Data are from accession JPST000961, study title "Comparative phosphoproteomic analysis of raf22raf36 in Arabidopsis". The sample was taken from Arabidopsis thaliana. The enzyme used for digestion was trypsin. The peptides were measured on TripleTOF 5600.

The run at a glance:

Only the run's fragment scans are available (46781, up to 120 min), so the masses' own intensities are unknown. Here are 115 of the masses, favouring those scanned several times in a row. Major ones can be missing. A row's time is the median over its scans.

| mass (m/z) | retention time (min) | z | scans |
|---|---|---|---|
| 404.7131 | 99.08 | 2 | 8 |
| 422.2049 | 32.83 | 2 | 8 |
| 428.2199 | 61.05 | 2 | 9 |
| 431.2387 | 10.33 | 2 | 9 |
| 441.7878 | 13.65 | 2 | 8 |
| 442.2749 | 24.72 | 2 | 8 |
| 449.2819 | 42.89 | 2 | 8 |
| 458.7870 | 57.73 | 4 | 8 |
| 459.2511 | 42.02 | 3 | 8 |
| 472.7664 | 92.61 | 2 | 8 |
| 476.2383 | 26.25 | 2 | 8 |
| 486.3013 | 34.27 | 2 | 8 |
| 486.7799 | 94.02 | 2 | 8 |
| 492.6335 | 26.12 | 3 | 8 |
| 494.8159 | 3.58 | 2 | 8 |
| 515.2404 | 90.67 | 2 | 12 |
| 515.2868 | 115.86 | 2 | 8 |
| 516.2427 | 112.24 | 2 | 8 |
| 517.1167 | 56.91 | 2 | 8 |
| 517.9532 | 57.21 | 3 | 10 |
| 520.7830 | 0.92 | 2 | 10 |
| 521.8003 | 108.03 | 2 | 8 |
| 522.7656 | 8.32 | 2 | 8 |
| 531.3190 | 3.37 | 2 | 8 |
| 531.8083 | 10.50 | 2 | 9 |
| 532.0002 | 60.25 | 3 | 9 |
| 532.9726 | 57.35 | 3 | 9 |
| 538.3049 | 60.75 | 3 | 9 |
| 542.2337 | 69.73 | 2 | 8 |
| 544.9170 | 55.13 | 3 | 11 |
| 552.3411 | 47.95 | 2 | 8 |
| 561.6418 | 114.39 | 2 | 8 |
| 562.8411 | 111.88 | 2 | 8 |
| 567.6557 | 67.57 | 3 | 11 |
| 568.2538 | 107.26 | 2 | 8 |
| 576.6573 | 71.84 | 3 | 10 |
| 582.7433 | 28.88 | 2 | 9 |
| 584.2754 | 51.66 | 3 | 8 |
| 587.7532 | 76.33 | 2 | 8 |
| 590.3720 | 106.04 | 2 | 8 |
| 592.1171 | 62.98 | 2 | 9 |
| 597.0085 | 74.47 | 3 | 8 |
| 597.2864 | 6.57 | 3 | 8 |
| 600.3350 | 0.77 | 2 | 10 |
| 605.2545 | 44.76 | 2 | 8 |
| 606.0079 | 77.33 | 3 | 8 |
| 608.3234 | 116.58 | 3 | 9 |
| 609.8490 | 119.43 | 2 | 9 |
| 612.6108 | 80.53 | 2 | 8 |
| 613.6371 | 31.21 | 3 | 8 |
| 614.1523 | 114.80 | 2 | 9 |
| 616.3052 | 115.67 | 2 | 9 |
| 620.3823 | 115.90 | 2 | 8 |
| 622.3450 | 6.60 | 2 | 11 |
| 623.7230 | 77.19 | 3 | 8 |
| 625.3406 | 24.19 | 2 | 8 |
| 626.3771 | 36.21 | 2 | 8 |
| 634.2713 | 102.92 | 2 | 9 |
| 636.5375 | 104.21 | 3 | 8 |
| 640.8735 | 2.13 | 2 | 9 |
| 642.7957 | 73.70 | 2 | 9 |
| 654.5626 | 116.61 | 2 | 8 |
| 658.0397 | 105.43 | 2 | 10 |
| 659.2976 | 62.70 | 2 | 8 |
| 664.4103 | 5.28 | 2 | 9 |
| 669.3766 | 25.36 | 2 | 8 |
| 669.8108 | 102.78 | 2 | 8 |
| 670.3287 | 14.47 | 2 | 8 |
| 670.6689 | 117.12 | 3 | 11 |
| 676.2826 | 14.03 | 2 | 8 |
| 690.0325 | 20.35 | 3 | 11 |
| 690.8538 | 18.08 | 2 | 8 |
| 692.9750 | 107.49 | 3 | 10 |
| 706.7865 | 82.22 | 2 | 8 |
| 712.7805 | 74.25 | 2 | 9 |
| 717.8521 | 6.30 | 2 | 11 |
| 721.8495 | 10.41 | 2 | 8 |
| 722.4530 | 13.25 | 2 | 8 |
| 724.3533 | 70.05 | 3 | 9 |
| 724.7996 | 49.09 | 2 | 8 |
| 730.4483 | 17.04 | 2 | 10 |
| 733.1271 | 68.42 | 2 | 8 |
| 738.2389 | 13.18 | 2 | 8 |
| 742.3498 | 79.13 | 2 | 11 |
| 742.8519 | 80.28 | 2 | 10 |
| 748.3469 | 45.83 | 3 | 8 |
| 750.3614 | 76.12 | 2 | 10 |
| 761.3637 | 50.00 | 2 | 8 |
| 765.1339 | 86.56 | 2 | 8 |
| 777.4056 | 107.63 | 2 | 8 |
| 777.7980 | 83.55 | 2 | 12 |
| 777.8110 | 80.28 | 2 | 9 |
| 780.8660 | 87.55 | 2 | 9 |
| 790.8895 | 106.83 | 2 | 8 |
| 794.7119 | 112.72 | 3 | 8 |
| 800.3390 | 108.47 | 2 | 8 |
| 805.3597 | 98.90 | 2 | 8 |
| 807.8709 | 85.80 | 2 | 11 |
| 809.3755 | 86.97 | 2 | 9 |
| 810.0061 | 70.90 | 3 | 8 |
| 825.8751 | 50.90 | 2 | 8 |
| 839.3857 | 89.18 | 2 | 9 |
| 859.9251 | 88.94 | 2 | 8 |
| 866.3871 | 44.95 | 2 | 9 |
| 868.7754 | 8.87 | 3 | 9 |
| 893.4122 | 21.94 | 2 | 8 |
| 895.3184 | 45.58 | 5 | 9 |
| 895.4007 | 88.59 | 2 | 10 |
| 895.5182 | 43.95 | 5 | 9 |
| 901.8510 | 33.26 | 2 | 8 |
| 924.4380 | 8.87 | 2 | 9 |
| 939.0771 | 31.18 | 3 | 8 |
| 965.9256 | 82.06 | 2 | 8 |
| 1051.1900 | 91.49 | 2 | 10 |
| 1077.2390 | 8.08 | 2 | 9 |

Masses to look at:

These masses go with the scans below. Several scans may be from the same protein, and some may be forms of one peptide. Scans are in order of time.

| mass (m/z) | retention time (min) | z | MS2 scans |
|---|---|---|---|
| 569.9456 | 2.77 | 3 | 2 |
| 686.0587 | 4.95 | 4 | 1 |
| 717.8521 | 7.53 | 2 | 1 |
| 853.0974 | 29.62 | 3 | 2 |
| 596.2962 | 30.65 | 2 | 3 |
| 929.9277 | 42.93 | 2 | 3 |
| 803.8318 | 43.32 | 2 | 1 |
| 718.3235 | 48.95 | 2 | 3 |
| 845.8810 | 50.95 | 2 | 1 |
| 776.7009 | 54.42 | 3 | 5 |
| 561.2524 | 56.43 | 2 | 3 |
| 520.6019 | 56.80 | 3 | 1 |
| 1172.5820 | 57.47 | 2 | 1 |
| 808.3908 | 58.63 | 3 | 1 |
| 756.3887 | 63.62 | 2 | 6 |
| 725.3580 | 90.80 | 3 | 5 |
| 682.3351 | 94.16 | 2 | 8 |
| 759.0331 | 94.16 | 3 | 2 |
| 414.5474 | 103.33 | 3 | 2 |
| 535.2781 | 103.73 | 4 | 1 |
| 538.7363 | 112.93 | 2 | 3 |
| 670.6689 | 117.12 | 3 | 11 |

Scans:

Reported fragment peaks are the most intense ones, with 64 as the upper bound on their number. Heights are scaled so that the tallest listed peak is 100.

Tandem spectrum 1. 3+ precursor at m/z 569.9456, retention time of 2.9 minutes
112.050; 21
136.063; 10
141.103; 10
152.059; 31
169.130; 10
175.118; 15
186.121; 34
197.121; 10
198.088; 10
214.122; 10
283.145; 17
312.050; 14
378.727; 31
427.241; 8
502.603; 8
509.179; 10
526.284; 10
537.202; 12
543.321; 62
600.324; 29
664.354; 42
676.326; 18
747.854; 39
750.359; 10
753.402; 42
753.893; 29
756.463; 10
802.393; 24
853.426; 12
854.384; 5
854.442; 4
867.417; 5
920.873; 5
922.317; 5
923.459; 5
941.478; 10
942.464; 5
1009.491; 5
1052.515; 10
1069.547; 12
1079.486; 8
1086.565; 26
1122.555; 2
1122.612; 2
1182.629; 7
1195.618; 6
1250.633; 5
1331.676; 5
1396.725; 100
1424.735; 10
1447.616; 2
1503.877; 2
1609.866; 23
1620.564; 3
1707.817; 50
Possible peptides: {"NVS(+79.97)GALQSDGRPVATR": "highly likely, 90%"}
Source protein: non-specific serine/threonine protein kinase (AXX17_At4g16530, A0A384L6K2)
What each peak is: 175.118 -> y1 | 543.321 -> y5 | 378.727 -> y7²⁺ | 1086.565 -> y10 | 600.324 -> y11²⁺ | 664.354 -> y13²⁺ | 747.854 -> y14²⁺ | 214.122 -> b2 | 509.179 -> b5 | 854.442 -> y8-NH3 | 427.241 -> y8-H2O²⁺ | 941.478 -> y9-NH3 | 1069.547 -> y10-NH3 | 1182.629 -> y11-NH3 | 1396.725 -> y14-H3PO4 | 283.145 -> b3-H3PO4 | 854.384 -> b9-H3PO4 | 186.121 -> a2 | 1707.817 -> prec

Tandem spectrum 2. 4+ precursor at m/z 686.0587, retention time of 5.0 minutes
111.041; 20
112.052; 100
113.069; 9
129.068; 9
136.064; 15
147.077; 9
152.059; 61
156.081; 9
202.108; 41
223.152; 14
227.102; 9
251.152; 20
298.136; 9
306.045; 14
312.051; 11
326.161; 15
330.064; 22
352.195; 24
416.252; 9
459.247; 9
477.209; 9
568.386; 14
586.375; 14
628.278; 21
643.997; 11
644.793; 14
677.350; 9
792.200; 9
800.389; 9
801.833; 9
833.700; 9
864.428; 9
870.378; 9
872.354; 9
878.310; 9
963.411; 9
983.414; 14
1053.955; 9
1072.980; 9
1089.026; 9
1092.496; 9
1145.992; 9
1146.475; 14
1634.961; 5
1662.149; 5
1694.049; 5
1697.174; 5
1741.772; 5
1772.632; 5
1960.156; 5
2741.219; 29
Possible peptides: {"LHTVPEVAEEEGDKDEYHDASDKQ": "highly likely, 90%"}
Source protein: hypothetical protein (AT9943_LOCUS960, A0A7G2DQ29)
What each peak is: 147.077 -> y1 | 963.411 -> y8 | 983.414 -> y17²⁺ | 1145.992 -> y20²⁺ | 251.152 -> b2 | 352.195 -> b3 | 677.350 -> b6 | 129.068 -> y1-H2O | 223.152 -> a2 | 2741.219 -> prec

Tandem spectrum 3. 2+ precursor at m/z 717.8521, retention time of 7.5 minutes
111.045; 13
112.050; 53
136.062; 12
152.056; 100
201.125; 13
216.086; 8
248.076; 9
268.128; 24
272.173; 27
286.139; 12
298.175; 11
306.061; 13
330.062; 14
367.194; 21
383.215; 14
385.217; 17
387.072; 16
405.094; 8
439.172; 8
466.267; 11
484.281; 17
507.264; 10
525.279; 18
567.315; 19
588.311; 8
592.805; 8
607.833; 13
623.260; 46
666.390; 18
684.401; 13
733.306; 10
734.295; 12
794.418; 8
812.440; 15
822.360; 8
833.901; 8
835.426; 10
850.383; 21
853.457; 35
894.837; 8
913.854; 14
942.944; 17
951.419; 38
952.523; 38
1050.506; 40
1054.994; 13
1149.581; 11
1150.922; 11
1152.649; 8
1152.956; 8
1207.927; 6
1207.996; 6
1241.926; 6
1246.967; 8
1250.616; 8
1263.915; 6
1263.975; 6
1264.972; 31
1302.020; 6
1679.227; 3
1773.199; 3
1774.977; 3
Possible peptides: {"SPTVVTVQPSS(+79.97)PR": "almost certain, 98%"}
Source protein: hypothetical protein (AT9943_LOCUS960, A0A7G2DQ29)
What each peak is: 272.173 -> y2 | 439.172 -> y3 | 623.260 -> y5 | 850.383 -> y7 | 951.419 -> y8 | 1050.506 -> y9 | 1149.581 -> y10 | 1250.616 -> y11 | 286.139 -> b3 | 385.217 -> b4 | 484.281 -> b5 | 684.401 -> b7 | 812.440 -> b8 | 525.279 -> y5-H3PO4 | 733.306 -> y6-H2O | 734.295 -> y6-NH3 | 853.457 -> y8-H3PO4 | 952.523 -> y9-H3PO4 | 1152.649 -> y11-H3PO4 | 268.128 -> b3-H2O | 367.194 -> b4-H2O | 466.267 -> b5-H2O | 567.315 -> b6-H2O | 666.390 -> b7-H2O | 201.125 -> internal TV | 298.175 -> internal PTV

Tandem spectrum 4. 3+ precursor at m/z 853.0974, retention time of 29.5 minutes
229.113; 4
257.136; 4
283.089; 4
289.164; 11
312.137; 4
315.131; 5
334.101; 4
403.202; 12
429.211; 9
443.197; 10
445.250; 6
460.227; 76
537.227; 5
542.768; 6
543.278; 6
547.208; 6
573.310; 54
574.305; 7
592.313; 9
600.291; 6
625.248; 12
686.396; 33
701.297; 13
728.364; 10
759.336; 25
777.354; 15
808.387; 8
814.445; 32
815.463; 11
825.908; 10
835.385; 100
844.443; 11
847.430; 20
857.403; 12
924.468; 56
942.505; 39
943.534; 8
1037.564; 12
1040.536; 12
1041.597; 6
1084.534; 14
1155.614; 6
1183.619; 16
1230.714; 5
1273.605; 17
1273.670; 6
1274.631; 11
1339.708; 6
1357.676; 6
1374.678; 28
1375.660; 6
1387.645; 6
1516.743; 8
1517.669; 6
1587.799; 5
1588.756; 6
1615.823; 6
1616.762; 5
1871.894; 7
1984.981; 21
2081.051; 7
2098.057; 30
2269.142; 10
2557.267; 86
Possible peptides: {"GRDTLGQEINVTCEVQQLLGNNR": "almost certain, 99%"}
Source protein: ATP synthase subunit beta, chloroplastic (atpB, P19366)
What each peak is: 289.164 -> y2 | 403.202 -> y3 | 460.227 -> y4 | 573.310 -> y5 | 686.396 -> y6 | 814.445 -> y7 | 942.505 -> y8 | 1041.597 -> y9 | 1374.678 -> y12 | 1587.799 -> y14 | 728.364 -> b7 | 857.403 -> b8 | 429.211 -> b8²⁺ | 1084.534 -> b10 | 542.768 -> b10²⁺ | 1183.619 -> b11 | 592.313 -> b11²⁺ | 1387.645 -> b13 | 808.387 -> b15²⁺ | 1871.894 -> b17 | 1984.981 -> b18 | 2098.057 -> b19 | 2269.142 -> b21 | 443.197 -> y4-NH3 | 1357.676 -> y12-NH3 | 2081.051 -> b19-NH3 | 1040.536 -> b19-H2O²⁺ | 1155.614 -> a11 | 847.430 -> prec-NH3³⁺ | 2557.267 -> prec | 315.131 -> internal GQE

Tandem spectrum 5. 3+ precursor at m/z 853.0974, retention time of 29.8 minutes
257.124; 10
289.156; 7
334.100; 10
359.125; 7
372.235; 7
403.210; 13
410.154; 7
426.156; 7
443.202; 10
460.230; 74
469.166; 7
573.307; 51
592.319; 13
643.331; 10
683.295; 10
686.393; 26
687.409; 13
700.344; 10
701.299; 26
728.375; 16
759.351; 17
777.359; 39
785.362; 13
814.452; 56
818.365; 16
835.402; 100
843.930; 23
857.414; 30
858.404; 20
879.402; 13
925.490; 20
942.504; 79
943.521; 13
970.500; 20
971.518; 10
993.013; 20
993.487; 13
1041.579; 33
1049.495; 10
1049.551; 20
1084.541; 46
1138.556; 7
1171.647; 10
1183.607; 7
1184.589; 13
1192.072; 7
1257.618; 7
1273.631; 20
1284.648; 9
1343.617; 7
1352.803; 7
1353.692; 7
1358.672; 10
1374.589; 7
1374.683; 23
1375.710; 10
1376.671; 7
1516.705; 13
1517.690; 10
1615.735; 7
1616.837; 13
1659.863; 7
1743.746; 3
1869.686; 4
The same precursor as scan 4 and at about the same time. Shared peaks include scan 4's y3, y4, y5, y6, y7, y8, y9 and y12.
Possible peptides: {"GRDTLGQEINVTCEVQQLLGNNR": "almost certain, 99%"}
Source protein: ATP synthase subunit beta, chloroplastic (atpB, P19366)
What each peak is: 403.210 -> y3 | 460.230 -> y4 | 573.307 -> y5 | 686.393 -> y6 | 814.452 -> y7 | 942.504 -> y8 | 1041.579 -> y9 | 1273.631 -> y11 | 1374.683 -> y12 | 728.375 -> b7 | 857.414 -> b8 | 970.500 -> b9 | 1084.541 -> b10 | 1183.607 -> b11 | 1284.648 -> b12 | 1516.705 -> b14 | 1049.551 -> b19²⁺ | 1192.072 -> b22²⁺ | 443.202 -> y4-NH3 | 925.490 -> y8-NH3 | 257.124 -> internal QQ

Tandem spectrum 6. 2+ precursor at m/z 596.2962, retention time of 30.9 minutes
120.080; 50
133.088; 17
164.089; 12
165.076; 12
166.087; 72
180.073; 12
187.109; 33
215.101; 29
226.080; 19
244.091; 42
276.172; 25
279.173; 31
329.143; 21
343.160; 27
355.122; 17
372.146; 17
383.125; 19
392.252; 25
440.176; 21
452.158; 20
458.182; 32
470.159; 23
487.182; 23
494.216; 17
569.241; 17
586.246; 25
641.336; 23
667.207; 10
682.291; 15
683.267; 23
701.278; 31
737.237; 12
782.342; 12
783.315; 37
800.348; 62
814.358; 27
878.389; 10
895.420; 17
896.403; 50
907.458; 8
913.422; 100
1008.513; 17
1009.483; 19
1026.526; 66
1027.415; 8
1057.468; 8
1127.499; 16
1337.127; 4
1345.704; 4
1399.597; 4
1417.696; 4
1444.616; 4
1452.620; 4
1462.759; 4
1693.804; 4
Possible peptides: {"DVNEQDVLLF": "almost certain, 99%"}
Source protein: ATP synthase subunit beta, chloroplastic (atpB, P19366)
What each peak is: 166.087 -> y1 | 279.173 -> y2 | 392.252 -> y3 | 215.101 -> b2 | 329.143 -> b3 | 458.182 -> b4 | 586.246 -> b5 | 701.278 -> b6 | 800.348 -> b7 | 913.422 -> b8 | 1026.526 -> b9 | 440.176 -> b4-H2O | 683.267 -> b6-H2O | 782.342 -> b7-H2O | 783.315 -> b7-NH3 | 895.420 -> b8-H2O | 896.403 -> b8-NH3 | 1008.513 -> b9-H2O | 1009.483 -> b9-NH3 | 187.109 -> a2 | 226.080 -> internal NE-H2O | 244.091 -> internal NE | 343.160 -> internal VNE | 120.080 -> F immonium

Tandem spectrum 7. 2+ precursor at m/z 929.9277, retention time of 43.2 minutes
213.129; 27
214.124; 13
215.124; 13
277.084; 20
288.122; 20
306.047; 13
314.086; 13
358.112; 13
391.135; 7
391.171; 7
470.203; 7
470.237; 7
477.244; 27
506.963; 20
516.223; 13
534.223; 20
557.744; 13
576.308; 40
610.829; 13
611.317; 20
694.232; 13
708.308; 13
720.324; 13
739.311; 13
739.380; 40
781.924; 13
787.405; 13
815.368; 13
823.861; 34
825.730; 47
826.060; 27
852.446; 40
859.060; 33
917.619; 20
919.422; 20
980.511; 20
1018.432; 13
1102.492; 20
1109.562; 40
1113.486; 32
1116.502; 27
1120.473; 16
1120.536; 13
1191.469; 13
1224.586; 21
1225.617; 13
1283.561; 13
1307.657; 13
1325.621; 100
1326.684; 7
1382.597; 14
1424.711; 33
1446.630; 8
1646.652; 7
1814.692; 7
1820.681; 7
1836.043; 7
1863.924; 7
Possible peptides: {"SAEM(+15.99)VTDEGAIYVTSNR": "almost certain, 99%"}
Source protein: Photosystem II stability/assembly factor HCF136, chloroplastic (HCF136, O82660)
What each peak is: 477.244 -> y4 | 576.308 -> y5 | 739.380 -> y6 | 852.446 -> y7 | 980.511 -> y9 | 1109.562 -> y10 | 1224.586 -> y11 | 1325.621 -> y12 | 1424.711 -> y13 | 288.122 -> b3 | 534.223 -> b5 | 1120.473 -> b11 | 1283.561 -> b12 | 1382.597 -> b13 | 1102.492 -> b11-H2O | 277.084 -> internal EM(+15.99)

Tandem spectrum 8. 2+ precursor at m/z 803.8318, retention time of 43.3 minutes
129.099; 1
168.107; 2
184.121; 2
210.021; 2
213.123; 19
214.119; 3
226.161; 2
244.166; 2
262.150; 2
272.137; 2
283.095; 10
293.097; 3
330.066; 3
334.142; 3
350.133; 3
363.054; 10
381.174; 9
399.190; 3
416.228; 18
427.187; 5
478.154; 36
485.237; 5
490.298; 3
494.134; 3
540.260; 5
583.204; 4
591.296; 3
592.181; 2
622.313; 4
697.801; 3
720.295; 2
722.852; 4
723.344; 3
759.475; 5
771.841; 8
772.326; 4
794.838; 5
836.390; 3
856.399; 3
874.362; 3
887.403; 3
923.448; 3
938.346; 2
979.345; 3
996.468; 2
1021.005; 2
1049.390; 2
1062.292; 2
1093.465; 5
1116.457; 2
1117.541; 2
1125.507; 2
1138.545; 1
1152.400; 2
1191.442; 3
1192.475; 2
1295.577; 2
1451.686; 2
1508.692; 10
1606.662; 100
Possible peptides: {"(-17.03)-QDSILEM(+15.99)AHS(+79.97)PGSR": "highly likely, 90%"}
Source protein: Alkaline/neutral invertase CINV2 (CINV2, Q67XD9)
What each peak is: 262.150 -> y2 | 416.228 -> y4 | 720.295 -> y6 | 938.346 -> y8 | 427.187 -> b4 | 540.260 -> b5 | 1191.442 -> b10 | 622.313 -> y6-H3PO4 | 874.362 -> y8-CH4SO | 1049.390 -> y9-H2O | 1093.465 -> b10-H3PO4 | 399.190 -> a4 | 794.838 -> prec-H2O²⁺ | 1606.662 -> prec

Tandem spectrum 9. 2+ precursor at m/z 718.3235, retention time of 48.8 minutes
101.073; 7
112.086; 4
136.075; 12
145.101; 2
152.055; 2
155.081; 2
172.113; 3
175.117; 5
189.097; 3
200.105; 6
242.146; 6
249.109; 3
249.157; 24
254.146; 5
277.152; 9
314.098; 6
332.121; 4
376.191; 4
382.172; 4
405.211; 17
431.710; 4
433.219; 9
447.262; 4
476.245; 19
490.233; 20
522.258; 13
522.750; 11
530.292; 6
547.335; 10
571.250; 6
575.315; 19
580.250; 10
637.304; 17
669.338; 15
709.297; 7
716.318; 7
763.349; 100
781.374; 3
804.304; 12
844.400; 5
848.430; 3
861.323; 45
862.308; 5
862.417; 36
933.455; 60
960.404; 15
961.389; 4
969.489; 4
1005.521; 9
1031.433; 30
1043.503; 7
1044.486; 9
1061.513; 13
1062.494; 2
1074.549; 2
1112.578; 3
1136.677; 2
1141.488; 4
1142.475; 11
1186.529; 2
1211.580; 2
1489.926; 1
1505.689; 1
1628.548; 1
Possible peptides: {"YLQAVGS(+79.97)FGGGGSR": "almost certain, 99%"}
Source protein: RING-type E3 ubiquitin transferase (AT9943_LOCUS14288, A0A7G2EW26)
What each peak is: 175.117 -> y1 | 376.191 -> y4 | 433.219 -> y5 | 490.233 -> y6 | 637.304 -> y7 | 804.304 -> y8 | 861.323 -> y9 | 960.404 -> y10 | 1031.433 -> y11 | 580.250 -> y12²⁺ | 277.152 -> b2 | 405.211 -> b3 | 476.245 -> b4 | 575.315 -> b5 | 763.349 -> y9-H3PO4 | 382.172 -> y9-H3PO4²⁺ | 862.417 -> y10-H3PO4 | 431.710 -> y10-H3PO4²⁺ | 933.455 -> y11-H3PO4 | 1061.513 -> y12-H3PO4 | 1141.488 -> y12-H2O | 1142.475 -> y12-NH3 | 571.250 -> y12-H2O²⁺ | 848.430 -> b8-H3PO4 | 249.157 -> a2 | 669.338 -> prec-H3PO4²⁺ | 112.086 -> R-NH3 immonium | 136.075 -> Y immonium

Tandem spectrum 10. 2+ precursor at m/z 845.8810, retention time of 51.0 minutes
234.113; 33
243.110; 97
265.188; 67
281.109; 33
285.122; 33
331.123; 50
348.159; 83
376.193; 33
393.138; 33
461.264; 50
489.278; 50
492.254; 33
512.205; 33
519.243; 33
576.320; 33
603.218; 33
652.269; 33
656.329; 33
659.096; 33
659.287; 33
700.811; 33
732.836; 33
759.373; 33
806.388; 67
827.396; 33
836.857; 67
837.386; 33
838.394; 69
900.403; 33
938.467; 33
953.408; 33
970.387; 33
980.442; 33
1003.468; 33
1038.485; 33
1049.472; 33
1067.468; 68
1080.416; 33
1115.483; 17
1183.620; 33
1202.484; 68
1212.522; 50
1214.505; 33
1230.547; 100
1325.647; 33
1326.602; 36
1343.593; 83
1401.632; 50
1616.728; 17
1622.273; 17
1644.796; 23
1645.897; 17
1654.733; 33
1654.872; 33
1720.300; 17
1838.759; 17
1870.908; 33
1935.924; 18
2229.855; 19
Possible peptides: {"FLDISDFDNYIGGQS": "almost certain, 99%"}
Source protein: phosphoglucomutase (alpha-D-glucose-1,6-bisphosphate-dependent) (AT9943_LOCUS5174, A0A7G2E3S3)
What each peak is: 1115.483 -> y10 | 1202.484 -> y11 | 376.193 -> b3 | 489.278 -> b4 | 838.394 -> b7 | 953.408 -> b8 | 1067.468 -> b9 | 1230.547 -> b10 | 1343.593 -> b11 | 331.123 -> y4-NH3 | 1049.472 -> b9-H2O | 1212.522 -> b10-H2O | 1326.602 -> b11-NH3 | 837.386 -> prec-NH3²⁺ | 243.110 -> internal GGQ | 393.138 -> internal DNY

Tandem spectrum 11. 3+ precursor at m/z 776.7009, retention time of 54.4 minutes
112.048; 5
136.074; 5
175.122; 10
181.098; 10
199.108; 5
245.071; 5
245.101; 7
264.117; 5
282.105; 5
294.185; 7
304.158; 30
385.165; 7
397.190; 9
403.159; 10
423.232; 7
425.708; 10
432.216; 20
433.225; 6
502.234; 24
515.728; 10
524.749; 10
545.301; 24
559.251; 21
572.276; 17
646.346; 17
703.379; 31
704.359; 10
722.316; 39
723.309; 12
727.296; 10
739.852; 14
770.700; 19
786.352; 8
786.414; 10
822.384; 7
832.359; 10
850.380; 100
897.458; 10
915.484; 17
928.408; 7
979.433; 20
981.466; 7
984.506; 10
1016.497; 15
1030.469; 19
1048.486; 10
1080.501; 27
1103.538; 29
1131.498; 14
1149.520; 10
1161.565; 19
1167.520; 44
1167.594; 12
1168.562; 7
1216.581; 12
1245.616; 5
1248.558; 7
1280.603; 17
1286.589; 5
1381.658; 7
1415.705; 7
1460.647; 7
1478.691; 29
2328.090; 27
Possible peptides: {"M(+15.99)PSAVGYQPTLSTEM(+15.99)GTLQER": "almost certain, 99%"}
Source protein: ATP synthase subunit beta, chloroplastic (atpB, P19366)
What each peak is: 175.122 -> y1 | 304.158 -> y2 | 432.216 -> y3 | 545.301 -> y4 | 646.346 -> y5 | 703.379 -> y6 | 425.708 -> y7²⁺ | 979.433 -> y8 | 1080.501 -> y9 | 1167.520 -> y10 | 1280.603 -> y11 | 1381.658 -> y12 | 739.852 -> y13²⁺ | 403.159 -> b4 | 502.234 -> b5 | 559.251 -> b6 | 722.316 -> b7 | 850.380 -> b8 | 1048.486 -> b10 | 1161.565 -> b11 | 1478.691 -> b14 | 1016.497 -> y9-CH4SO | 1149.520 -> y10-H2O | 181.098 -> b2-CH4SO | 832.359 -> b8-H2O | 1030.469 -> b10-H2O | 1460.647 -> b14-H2O | 822.384 -> a8 | 770.700 -> prec-H2O³⁺ | 2328.090 -> prec | 199.108 -> internal PT | 136.074 -> Y immonium

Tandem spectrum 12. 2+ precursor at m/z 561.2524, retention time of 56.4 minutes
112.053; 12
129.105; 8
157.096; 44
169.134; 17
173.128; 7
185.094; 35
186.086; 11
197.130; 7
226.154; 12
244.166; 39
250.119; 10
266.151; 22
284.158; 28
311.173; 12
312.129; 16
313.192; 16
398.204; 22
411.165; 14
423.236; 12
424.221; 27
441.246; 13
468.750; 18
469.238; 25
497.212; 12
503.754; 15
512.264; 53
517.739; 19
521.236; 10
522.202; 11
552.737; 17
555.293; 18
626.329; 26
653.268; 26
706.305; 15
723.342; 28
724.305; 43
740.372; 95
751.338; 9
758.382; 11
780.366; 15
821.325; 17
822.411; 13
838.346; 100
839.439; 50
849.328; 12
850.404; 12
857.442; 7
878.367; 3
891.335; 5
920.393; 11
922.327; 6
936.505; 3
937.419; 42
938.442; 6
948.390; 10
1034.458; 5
Possible peptides: {"SPVNANQS(+79.97)PK": "almost certain, 99%"}
Source protein: Histone deacetylase HDT2 (HDT2, Q56WH4)
What each peak is: 244.166 -> y2 | 411.165 -> y3 | 653.268 -> y5 | 724.305 -> y6 | 838.346 -> y7 | 937.419 -> y8 | 1034.458 -> y9 | 517.739 -> y9²⁺ | 185.094 -> b2 | 284.158 -> b3 | 398.204 -> b4 | 469.238 -> b5 | 226.154 -> y2-H2O | 313.192 -> y3-H3PO4 | 441.246 -> y4-H3PO4 | 522.202 -> y4-NH3 | 555.293 -> y5-H3PO4 | 626.329 -> y6-H3PO4 | 706.305 -> y6-H2O | 740.372 -> y7-H3PO4 | 821.325 -> y7-NH3 | 839.439 -> y8-H3PO4 | 920.393 -> y8-NH3 | 936.505 -> y9-H3PO4 | 468.750 -> y9-H3PO4²⁺ | 266.151 -> b3-H2O | 780.366 -> b8-H3PO4 | 157.096 -> a2 | 512.264 -> prec-H3PO4²⁺ | 552.737 -> prec-NH3²⁺ | 169.134 -> internal PV-CO | 186.086 -> internal NA | 197.130 -> internal PV | 311.173 -> internal PVN

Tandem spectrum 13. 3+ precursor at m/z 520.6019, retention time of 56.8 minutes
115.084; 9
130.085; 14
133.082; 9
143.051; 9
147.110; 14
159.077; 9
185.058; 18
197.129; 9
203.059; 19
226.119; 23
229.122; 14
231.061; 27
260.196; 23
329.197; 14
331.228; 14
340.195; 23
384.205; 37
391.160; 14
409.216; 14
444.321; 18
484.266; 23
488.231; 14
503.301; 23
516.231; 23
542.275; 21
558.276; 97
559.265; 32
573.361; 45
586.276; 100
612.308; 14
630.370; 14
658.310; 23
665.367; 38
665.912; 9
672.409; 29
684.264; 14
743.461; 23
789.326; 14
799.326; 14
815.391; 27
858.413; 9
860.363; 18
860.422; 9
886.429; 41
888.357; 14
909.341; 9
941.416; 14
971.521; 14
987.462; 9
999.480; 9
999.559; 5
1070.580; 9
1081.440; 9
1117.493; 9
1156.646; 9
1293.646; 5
Possible peptides: {"DDATREEAVELALK": "almost certain, 99%"}
Source protein: Proteasome subunit alpha type-4-A (PAC1, O81148)
What each peak is: 260.196 -> y2 | 331.228 -> y3 | 444.321 -> y4 | 573.361 -> y5 | 743.461 -> y7 | 665.367 -> y12²⁺ | 231.061 -> b2 | 888.357 -> b8 | 130.085 -> y1-NH3 | 799.326 -> b7-H2O

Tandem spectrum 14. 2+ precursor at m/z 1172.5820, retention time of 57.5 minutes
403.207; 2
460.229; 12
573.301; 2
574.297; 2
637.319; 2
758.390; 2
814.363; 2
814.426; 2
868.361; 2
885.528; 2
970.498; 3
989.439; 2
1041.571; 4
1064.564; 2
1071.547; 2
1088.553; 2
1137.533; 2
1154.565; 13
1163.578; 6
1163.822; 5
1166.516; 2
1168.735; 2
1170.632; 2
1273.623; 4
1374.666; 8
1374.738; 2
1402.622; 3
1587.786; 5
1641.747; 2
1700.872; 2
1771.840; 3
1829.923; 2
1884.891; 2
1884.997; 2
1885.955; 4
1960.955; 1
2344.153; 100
Compared with scan 4, this peptide measures about 213.12 Da lighter. Shared peaks include that scan's y3, y4, y5, y12 and y14. Shifted by that mass: scan 4's b11 to 970.498 (b9 here), b18 to 1771.840 (b16 here).
Possible peptides: {"DTLGQEINVTCEVQQLLGNNR": "almost certain, 99%"}
Source protein: ATP synthase subunit beta, chloroplastic (atpB, P19366)
What each peak is: 403.207 -> y3 | 460.229 -> y4 | 573.301 -> y5 | 1041.571 -> y9 | 1170.632 -> y10 | 1273.623 -> y11 | 637.319 -> y11²⁺ | 1374.666 -> y12 | 1587.786 -> y14 | 1700.872 -> y15 | 1829.923 -> y16 | 1064.564 -> y19²⁺ | 970.498 -> b9 | 1071.547 -> b10 | 1771.840 -> b16 | 1641.747 -> b15-NH3 | 1163.578 -> prec-H2O²⁺ | 2344.153 -> prec

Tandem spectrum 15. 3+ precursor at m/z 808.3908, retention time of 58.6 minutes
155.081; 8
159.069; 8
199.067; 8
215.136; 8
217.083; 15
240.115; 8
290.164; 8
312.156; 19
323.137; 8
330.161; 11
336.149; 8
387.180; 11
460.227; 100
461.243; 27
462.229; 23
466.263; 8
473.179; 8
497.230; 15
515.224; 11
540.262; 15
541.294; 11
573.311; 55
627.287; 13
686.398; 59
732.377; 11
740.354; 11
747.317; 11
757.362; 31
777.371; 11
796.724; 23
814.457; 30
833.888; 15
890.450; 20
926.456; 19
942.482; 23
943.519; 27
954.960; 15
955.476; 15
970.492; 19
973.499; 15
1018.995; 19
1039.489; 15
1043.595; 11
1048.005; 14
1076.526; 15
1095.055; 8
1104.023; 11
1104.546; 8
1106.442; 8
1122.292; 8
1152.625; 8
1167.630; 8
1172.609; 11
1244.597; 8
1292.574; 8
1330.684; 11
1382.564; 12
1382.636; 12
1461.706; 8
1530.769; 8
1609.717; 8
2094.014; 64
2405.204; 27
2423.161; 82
Compared with scan 14, this peptide measures about 79.00 Da heavier. The peaks in common include that scan's b9, y4 and y5.
Possible peptides: {"DTLGQEINVTC(+57.02)EVQQLLGNNR and a sodium ion in place of a proton (+21.982 Da), position not fixed by the fragments": "highly likely, 90%"}
Source protein: ATP synthase subunit beta, chloroplastic (atpB, P19366)
What each peak is: 460.227 -> y4 | 573.311 -> y5 | 686.398 -> y6 | 814.457 -> y7 | 833.888 -> y14²⁺ | 890.450 -> y15²⁺ | 954.960 -> y16²⁺ | 1018.995 -> y17²⁺ | 2094.014 -> y18 | 217.083 -> b2 | 330.161 -> b3 | 387.180 -> b4 | 757.362 -> b7 | 970.492 -> b9 | 1382.564 -> b12 | 1609.717 -> b14 | 1095.055 -> y19-H2O²⁺ | 199.067 -> b2-H2O | 312.156 -> b3-H2O | 497.230 -> b5-H2O | 740.354 -> b7-NH3 | 2423.161 -> prec

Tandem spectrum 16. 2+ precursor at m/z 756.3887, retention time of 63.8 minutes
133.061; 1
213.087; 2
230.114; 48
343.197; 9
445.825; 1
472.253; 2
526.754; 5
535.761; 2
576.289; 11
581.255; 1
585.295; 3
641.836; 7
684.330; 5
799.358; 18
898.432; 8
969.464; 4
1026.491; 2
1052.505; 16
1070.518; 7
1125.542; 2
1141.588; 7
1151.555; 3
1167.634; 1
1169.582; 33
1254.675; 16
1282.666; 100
Possible peptides: {"DRVTPDDVATVIPN": "almost certain, 99%"}
Source protein: Magnesium-chelatase subunit ChlI-1, chloroplastic (CHLI1, P16127)
What each peak is: 133.061 -> y1 | 230.114 -> y2 | 343.197 -> y3 | 1141.588 -> y11 | 472.253 -> b4 | 684.330 -> b6 | 799.358 -> b7 | 898.432 -> b8 | 969.464 -> b9 | 1070.518 -> b10 | 535.761 -> b10²⁺ | 1169.582 -> b11 | 585.295 -> b11²⁺ | 1282.666 -> b12 | 641.836 -> b12²⁺ | 213.087 -> y2-NH3 | 1052.505 -> b10-H2O | 526.754 -> b10-H2O²⁺ | 576.289 -> b11-H2O²⁺ | 1254.675 -> a12

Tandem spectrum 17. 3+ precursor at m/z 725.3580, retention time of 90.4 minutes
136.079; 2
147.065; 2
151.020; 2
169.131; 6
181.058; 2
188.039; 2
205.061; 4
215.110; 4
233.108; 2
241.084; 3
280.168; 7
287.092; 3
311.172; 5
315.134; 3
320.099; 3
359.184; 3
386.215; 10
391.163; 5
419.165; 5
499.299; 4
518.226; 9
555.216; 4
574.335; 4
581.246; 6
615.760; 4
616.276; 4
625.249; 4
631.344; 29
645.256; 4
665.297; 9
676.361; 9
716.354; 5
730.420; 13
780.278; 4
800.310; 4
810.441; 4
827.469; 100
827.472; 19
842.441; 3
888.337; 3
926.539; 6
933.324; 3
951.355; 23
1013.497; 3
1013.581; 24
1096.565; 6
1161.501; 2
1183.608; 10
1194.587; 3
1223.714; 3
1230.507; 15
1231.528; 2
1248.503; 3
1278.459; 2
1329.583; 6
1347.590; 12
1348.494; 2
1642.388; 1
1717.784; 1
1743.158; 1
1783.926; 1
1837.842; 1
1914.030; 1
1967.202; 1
Possible peptides: {"GM(+15.99)DVVDM(+15.99)GNPLSVPVGGATLGR": "almost certain, 99%"}
Source protein: ATP synthase subunit beta, chloroplastic (atpB, P19366)
What each peak is: 574.335 -> y6 | 631.344 -> y7 | 730.420 -> y8 | 827.472 -> y9 | 926.539 -> y10 | 1013.581 -> y11 | 1223.714 -> y13 | 205.061 -> b2 | 419.165 -> b4 | 518.226 -> b5 | 780.278 -> b7 | 951.355 -> b9 | 1161.501 -> b11 | 1248.503 -> b12 | 1347.590 -> b13 | 215.110 -> y2-NH3 | 499.299 -> y5-H2O | 810.441 -> y9-NH3 | 1230.507 -> b12-H2O | 1329.583 -> b13-H2O | 391.163 -> a4 | 311.172 -> internal PVGG

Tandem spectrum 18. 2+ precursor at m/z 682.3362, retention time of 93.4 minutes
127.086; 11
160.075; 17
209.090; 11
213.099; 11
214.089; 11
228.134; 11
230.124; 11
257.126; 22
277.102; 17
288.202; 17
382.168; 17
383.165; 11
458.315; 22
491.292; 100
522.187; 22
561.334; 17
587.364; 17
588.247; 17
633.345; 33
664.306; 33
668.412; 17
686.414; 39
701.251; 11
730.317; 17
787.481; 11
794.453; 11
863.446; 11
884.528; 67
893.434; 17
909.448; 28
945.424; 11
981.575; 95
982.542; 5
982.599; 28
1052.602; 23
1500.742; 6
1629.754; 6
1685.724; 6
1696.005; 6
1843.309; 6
Possible peptides: {"S(+79.97)GSAPPTVEGLLR": "more likely than not, 65%", "SGS(+79.97)APPTVEGLLR": "less likely, 35%"}
These differ only in where the modification sits.
Source protein: Pumilio homolog 4 (APUM4, Q9SS47)
What each peak is (top candidate): 288.202 -> y2 | 458.315 -> y4 | 686.414 -> y6 | 787.481 -> y7 | 884.528 -> y8 | 981.575 -> y9 | 491.292 -> y9²⁺ | 1052.602 -> y10 | 668.412 -> y6-H2O | 382.168 -> b5-H3PO4 | 633.345 -> prec-H3PO4²⁺

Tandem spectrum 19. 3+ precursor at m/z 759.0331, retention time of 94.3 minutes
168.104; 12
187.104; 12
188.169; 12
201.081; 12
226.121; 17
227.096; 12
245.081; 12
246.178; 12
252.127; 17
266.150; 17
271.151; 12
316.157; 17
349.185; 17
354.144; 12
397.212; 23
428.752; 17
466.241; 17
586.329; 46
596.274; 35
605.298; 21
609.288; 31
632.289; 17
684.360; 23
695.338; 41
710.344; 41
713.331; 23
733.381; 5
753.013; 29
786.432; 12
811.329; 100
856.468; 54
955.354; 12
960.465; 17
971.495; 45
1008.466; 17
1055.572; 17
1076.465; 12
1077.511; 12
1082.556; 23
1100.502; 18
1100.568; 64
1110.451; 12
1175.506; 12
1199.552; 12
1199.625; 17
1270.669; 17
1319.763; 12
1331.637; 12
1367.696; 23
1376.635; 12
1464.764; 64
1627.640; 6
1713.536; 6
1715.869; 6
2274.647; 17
Possible peptides: {"VSSQS(+79.97)IEPPAVEDPQIELEK": "about even, 40%", "VSS(+79.97)QSIEPPAVEDPQIELEK": "less likely, 30%", "VS(+79.97)SQSIEPPAVEDPQIELEK": "less likely, 15%"}
These differ only in where the modification sits.
Source protein: Protein IQ-DOMAIN 31 (IQD31, Q8L4D8)
What each peak is (top candidate): 856.468 -> y7 | 971.495 -> y8 | 1100.568 -> y9 | 1199.625 -> y10 | 1270.669 -> y11 | 1367.696 -> y12 | 684.360 -> y12²⁺ | 1464.764 -> y13 | 811.329 -> b7 | 1076.465 -> b10 | 1082.556 -> y9-H2O | 753.013 -> prec-H2O³⁺ | 266.150 -> internal PPA | 397.212 -> internal PAVE | 609.288 -> internal PPAVED

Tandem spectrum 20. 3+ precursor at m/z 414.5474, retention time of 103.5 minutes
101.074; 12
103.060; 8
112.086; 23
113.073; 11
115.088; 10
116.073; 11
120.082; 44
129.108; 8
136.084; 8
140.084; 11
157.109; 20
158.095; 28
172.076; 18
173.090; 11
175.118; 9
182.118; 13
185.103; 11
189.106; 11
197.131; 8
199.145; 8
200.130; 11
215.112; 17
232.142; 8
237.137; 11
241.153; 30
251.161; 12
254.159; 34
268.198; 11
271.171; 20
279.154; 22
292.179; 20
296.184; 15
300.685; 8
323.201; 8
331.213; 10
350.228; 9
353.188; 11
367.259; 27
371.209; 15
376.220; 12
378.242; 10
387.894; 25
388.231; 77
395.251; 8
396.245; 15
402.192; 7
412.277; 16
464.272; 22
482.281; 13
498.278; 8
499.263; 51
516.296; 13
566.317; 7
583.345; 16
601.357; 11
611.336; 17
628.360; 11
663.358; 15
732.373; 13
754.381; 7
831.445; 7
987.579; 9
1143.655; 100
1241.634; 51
Possible peptides: {"RRVS(+79.97)FQGVGR": "almost certain, 99%"}
Source protein: Plant UBX domain-containing protein 4 (PUX4, Q8RWU7)
What each peak is: 175.118 -> y1 | 232.142 -> y2 | 331.213 -> y3 | 388.231 -> y4 | 516.296 -> y5 | 663.358 -> y6 | 157.109 -> b2²⁺ | 412.277 -> b3 | 158.095 -> y1-NH3 | 215.112 -> y2-NH3 | 371.209 -> y4-NH3 | 499.263 -> y5-NH3 | 732.373 -> y7-H3PO4 | 831.445 -> y8-H3PO4 | 296.184 -> b2-NH3 | 395.251 -> b3-NH3 | 241.153 -> b4-H3PO4²⁺ | 628.360 -> b5-H3PO4 | 1241.634 -> prec | 112.086 -> R-NH3 immonium | 120.082 -> F immonium

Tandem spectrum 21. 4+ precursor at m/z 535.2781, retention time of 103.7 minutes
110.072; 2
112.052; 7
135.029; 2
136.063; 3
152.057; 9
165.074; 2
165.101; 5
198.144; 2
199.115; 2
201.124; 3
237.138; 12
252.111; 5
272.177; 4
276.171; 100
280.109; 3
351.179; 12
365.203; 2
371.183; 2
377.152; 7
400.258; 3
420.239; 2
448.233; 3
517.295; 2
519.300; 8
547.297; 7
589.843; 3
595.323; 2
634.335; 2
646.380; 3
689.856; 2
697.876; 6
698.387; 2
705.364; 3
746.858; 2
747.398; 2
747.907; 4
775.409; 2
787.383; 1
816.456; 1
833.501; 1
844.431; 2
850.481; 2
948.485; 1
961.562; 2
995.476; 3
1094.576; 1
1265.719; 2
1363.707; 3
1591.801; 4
Possible peptides: {"VHNPVVESSIQPQRS(+79.97)PRK": "almost certain, 98%"}
Source protein: Protein IQ-DOMAIN 31 (IQD31, Q8L4D8)
What each peak is: 948.485 -> y7 | 595.323 -> y9²⁺ | 1363.707 -> y11 | 746.858 -> y12²⁺ | 1591.801 -> y13 | 237.138 -> b2 | 351.179 -> b3 | 448.233 -> b4 | 547.297 -> b5 | 646.380 -> b6 | 775.409 -> b7 | 705.364 -> y5-H2O | 589.843 -> y10-H3PO4²⁺ | 1265.719 -> y11-H3PO4 | 697.876 -> y12-H3PO4²⁺ | 787.383 -> y13-H2O²⁺ | 844.431 -> b8-H2O | 420.239 -> a4 | 110.072 -> H immonium

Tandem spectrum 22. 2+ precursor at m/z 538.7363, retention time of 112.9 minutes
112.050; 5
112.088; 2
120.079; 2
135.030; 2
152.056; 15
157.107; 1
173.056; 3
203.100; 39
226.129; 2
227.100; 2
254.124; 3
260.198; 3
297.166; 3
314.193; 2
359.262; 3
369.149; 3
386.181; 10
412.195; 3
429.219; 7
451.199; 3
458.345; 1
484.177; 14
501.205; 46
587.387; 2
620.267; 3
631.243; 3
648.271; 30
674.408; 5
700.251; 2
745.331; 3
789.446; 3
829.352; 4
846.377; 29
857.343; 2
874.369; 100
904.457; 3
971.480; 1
Possible peptides: not identified

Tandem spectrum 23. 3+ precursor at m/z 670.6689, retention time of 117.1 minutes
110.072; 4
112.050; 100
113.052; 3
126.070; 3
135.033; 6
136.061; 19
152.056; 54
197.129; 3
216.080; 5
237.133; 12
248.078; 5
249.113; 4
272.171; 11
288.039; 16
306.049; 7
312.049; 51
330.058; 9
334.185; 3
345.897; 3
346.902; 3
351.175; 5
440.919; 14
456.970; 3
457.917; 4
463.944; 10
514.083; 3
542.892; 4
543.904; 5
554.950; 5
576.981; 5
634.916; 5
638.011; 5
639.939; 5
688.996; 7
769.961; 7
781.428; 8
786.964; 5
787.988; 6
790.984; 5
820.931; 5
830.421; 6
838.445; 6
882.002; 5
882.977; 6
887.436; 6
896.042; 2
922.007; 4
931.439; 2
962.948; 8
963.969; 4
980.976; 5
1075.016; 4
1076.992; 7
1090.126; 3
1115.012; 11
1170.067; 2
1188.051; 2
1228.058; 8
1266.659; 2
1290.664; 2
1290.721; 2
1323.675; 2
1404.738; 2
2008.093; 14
Possible peptides: {"VHNPVVESSIQPQRS(+79.97)PR": "highly likely, 85%"}
Source protein: Protein IQ-DOMAIN 31 (IQD31, Q8L4D8)
What each peak is: 272.171 -> y2 | 830.421 -> y14²⁺ | 887.436 -> y15²⁺ | 237.133 -> b2 | 351.175 -> b3 | 1266.659 -> y11-H3PO4 | 781.428 -> y14-H3PO4²⁺ | 838.445 -> y15-H3PO4²⁺ | 820.931 -> b15-H3PO4²⁺ | 638.011 -> prec-H3PO4³⁺ | 110.072 -> H immonium

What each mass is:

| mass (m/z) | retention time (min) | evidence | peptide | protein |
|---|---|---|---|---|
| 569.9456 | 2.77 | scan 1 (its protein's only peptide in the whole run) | NVS(+79.97)GALQSDGRPVATR | non-specific serine/threonine protein kinase (A0A384L6K2) (rests on one peptide) |
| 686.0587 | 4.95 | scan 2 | LHTVPEVAEEEGDKDEYHDASDKQ | hypothetical protein (A0A7G2DQ29) |
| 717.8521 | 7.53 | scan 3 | SPTVVTVQPSS(+79.97)PR | hypothetical protein (A0A7G2DQ29) |
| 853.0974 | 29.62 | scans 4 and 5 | GRDTLGQEINVTCEVQQLLGNNR | atpB |
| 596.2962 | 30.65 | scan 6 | DVNEQDVLLF | atpB |
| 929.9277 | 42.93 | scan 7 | SAEM(+15.99)VTDEGAIYVTSNR | HCF136 |
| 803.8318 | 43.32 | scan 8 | (-17.03)-QDSILEM(+15.99)AHS(+79.97)PGSR | CINV2 |
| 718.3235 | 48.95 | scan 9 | YLQAVGS(+79.97)FGGGGSR | RING-type E3 ubiquitin transferase (A0A7G2EW26) |
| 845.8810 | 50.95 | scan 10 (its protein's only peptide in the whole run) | FLDISDFDNYIGGQS | phosphoglucomutase (alpha-D-glucose-1,6-bisphosphate-dependent) (A0A7G2E3S3) (rests on one peptide) |
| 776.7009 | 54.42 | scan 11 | M(+15.99)PSAVGYQPTLSTEM(+15.99)GTLQER | atpB |
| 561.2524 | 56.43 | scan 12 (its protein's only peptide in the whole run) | SPVNANQS(+79.97)PK | HDT2 (rests on one peptide) |
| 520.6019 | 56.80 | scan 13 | DDATREEAVELALK | PAC1 |
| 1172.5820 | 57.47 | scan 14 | DTLGQEINVTCEVQQLLGNNR | atpB |
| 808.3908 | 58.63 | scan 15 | DTLGQEINVTC(+57.02)EVQQLLGNNR, carrying a sodium ion in place of a proton (+21.982 Da) at an undetermined site | atpB |
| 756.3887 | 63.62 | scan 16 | DRVTPDDVATVIPN | CHLI1 |
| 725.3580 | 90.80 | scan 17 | GM(+15.99)DVVDM(+15.99)GNPLSVPVGGATLGR | atpB |
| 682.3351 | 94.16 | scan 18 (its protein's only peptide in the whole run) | S(+79.97)GSAPPTVEGLLR (site uncertain) | APUM4 (rests on one peptide) |
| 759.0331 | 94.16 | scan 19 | VSSQS(+79.97)IEPPAVEDPQIELEK (site uncertain) | IQD31 |
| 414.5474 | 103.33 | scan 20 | RRVS(+79.97)FQGVGR | PUX4 |
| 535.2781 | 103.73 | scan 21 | VHNPVVESSIQPQRS(+79.97)PRK | IQD31 |
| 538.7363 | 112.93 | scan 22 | unassigned | - |
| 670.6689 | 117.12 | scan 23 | VHNPVVESSIQPQRS(+79.97)PR | IQD31 |

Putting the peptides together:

- Scans 2 and 3: 2 peptides of hypothetical protein (AT9943_LOCUS960, A0A7G2DQ29). These scans cover residues 330-342 and 535-558 of its 558 residues.
- Scans 4, 5, 6, 11, 14, 15 and 17: 5 peptides of ATP synthase subunit beta, chloroplastic (atpB, P19366). These scans cover residues 51-73, 88-109, 262-271 and 292-312 of its 498 residues.
- Scans 19, 21 and 23: 3 peptides of Protein IQ-DOMAIN 31 (IQD31, Q8L4D8). These scans cover residues 315-334 and 342-359 of its 587 residues.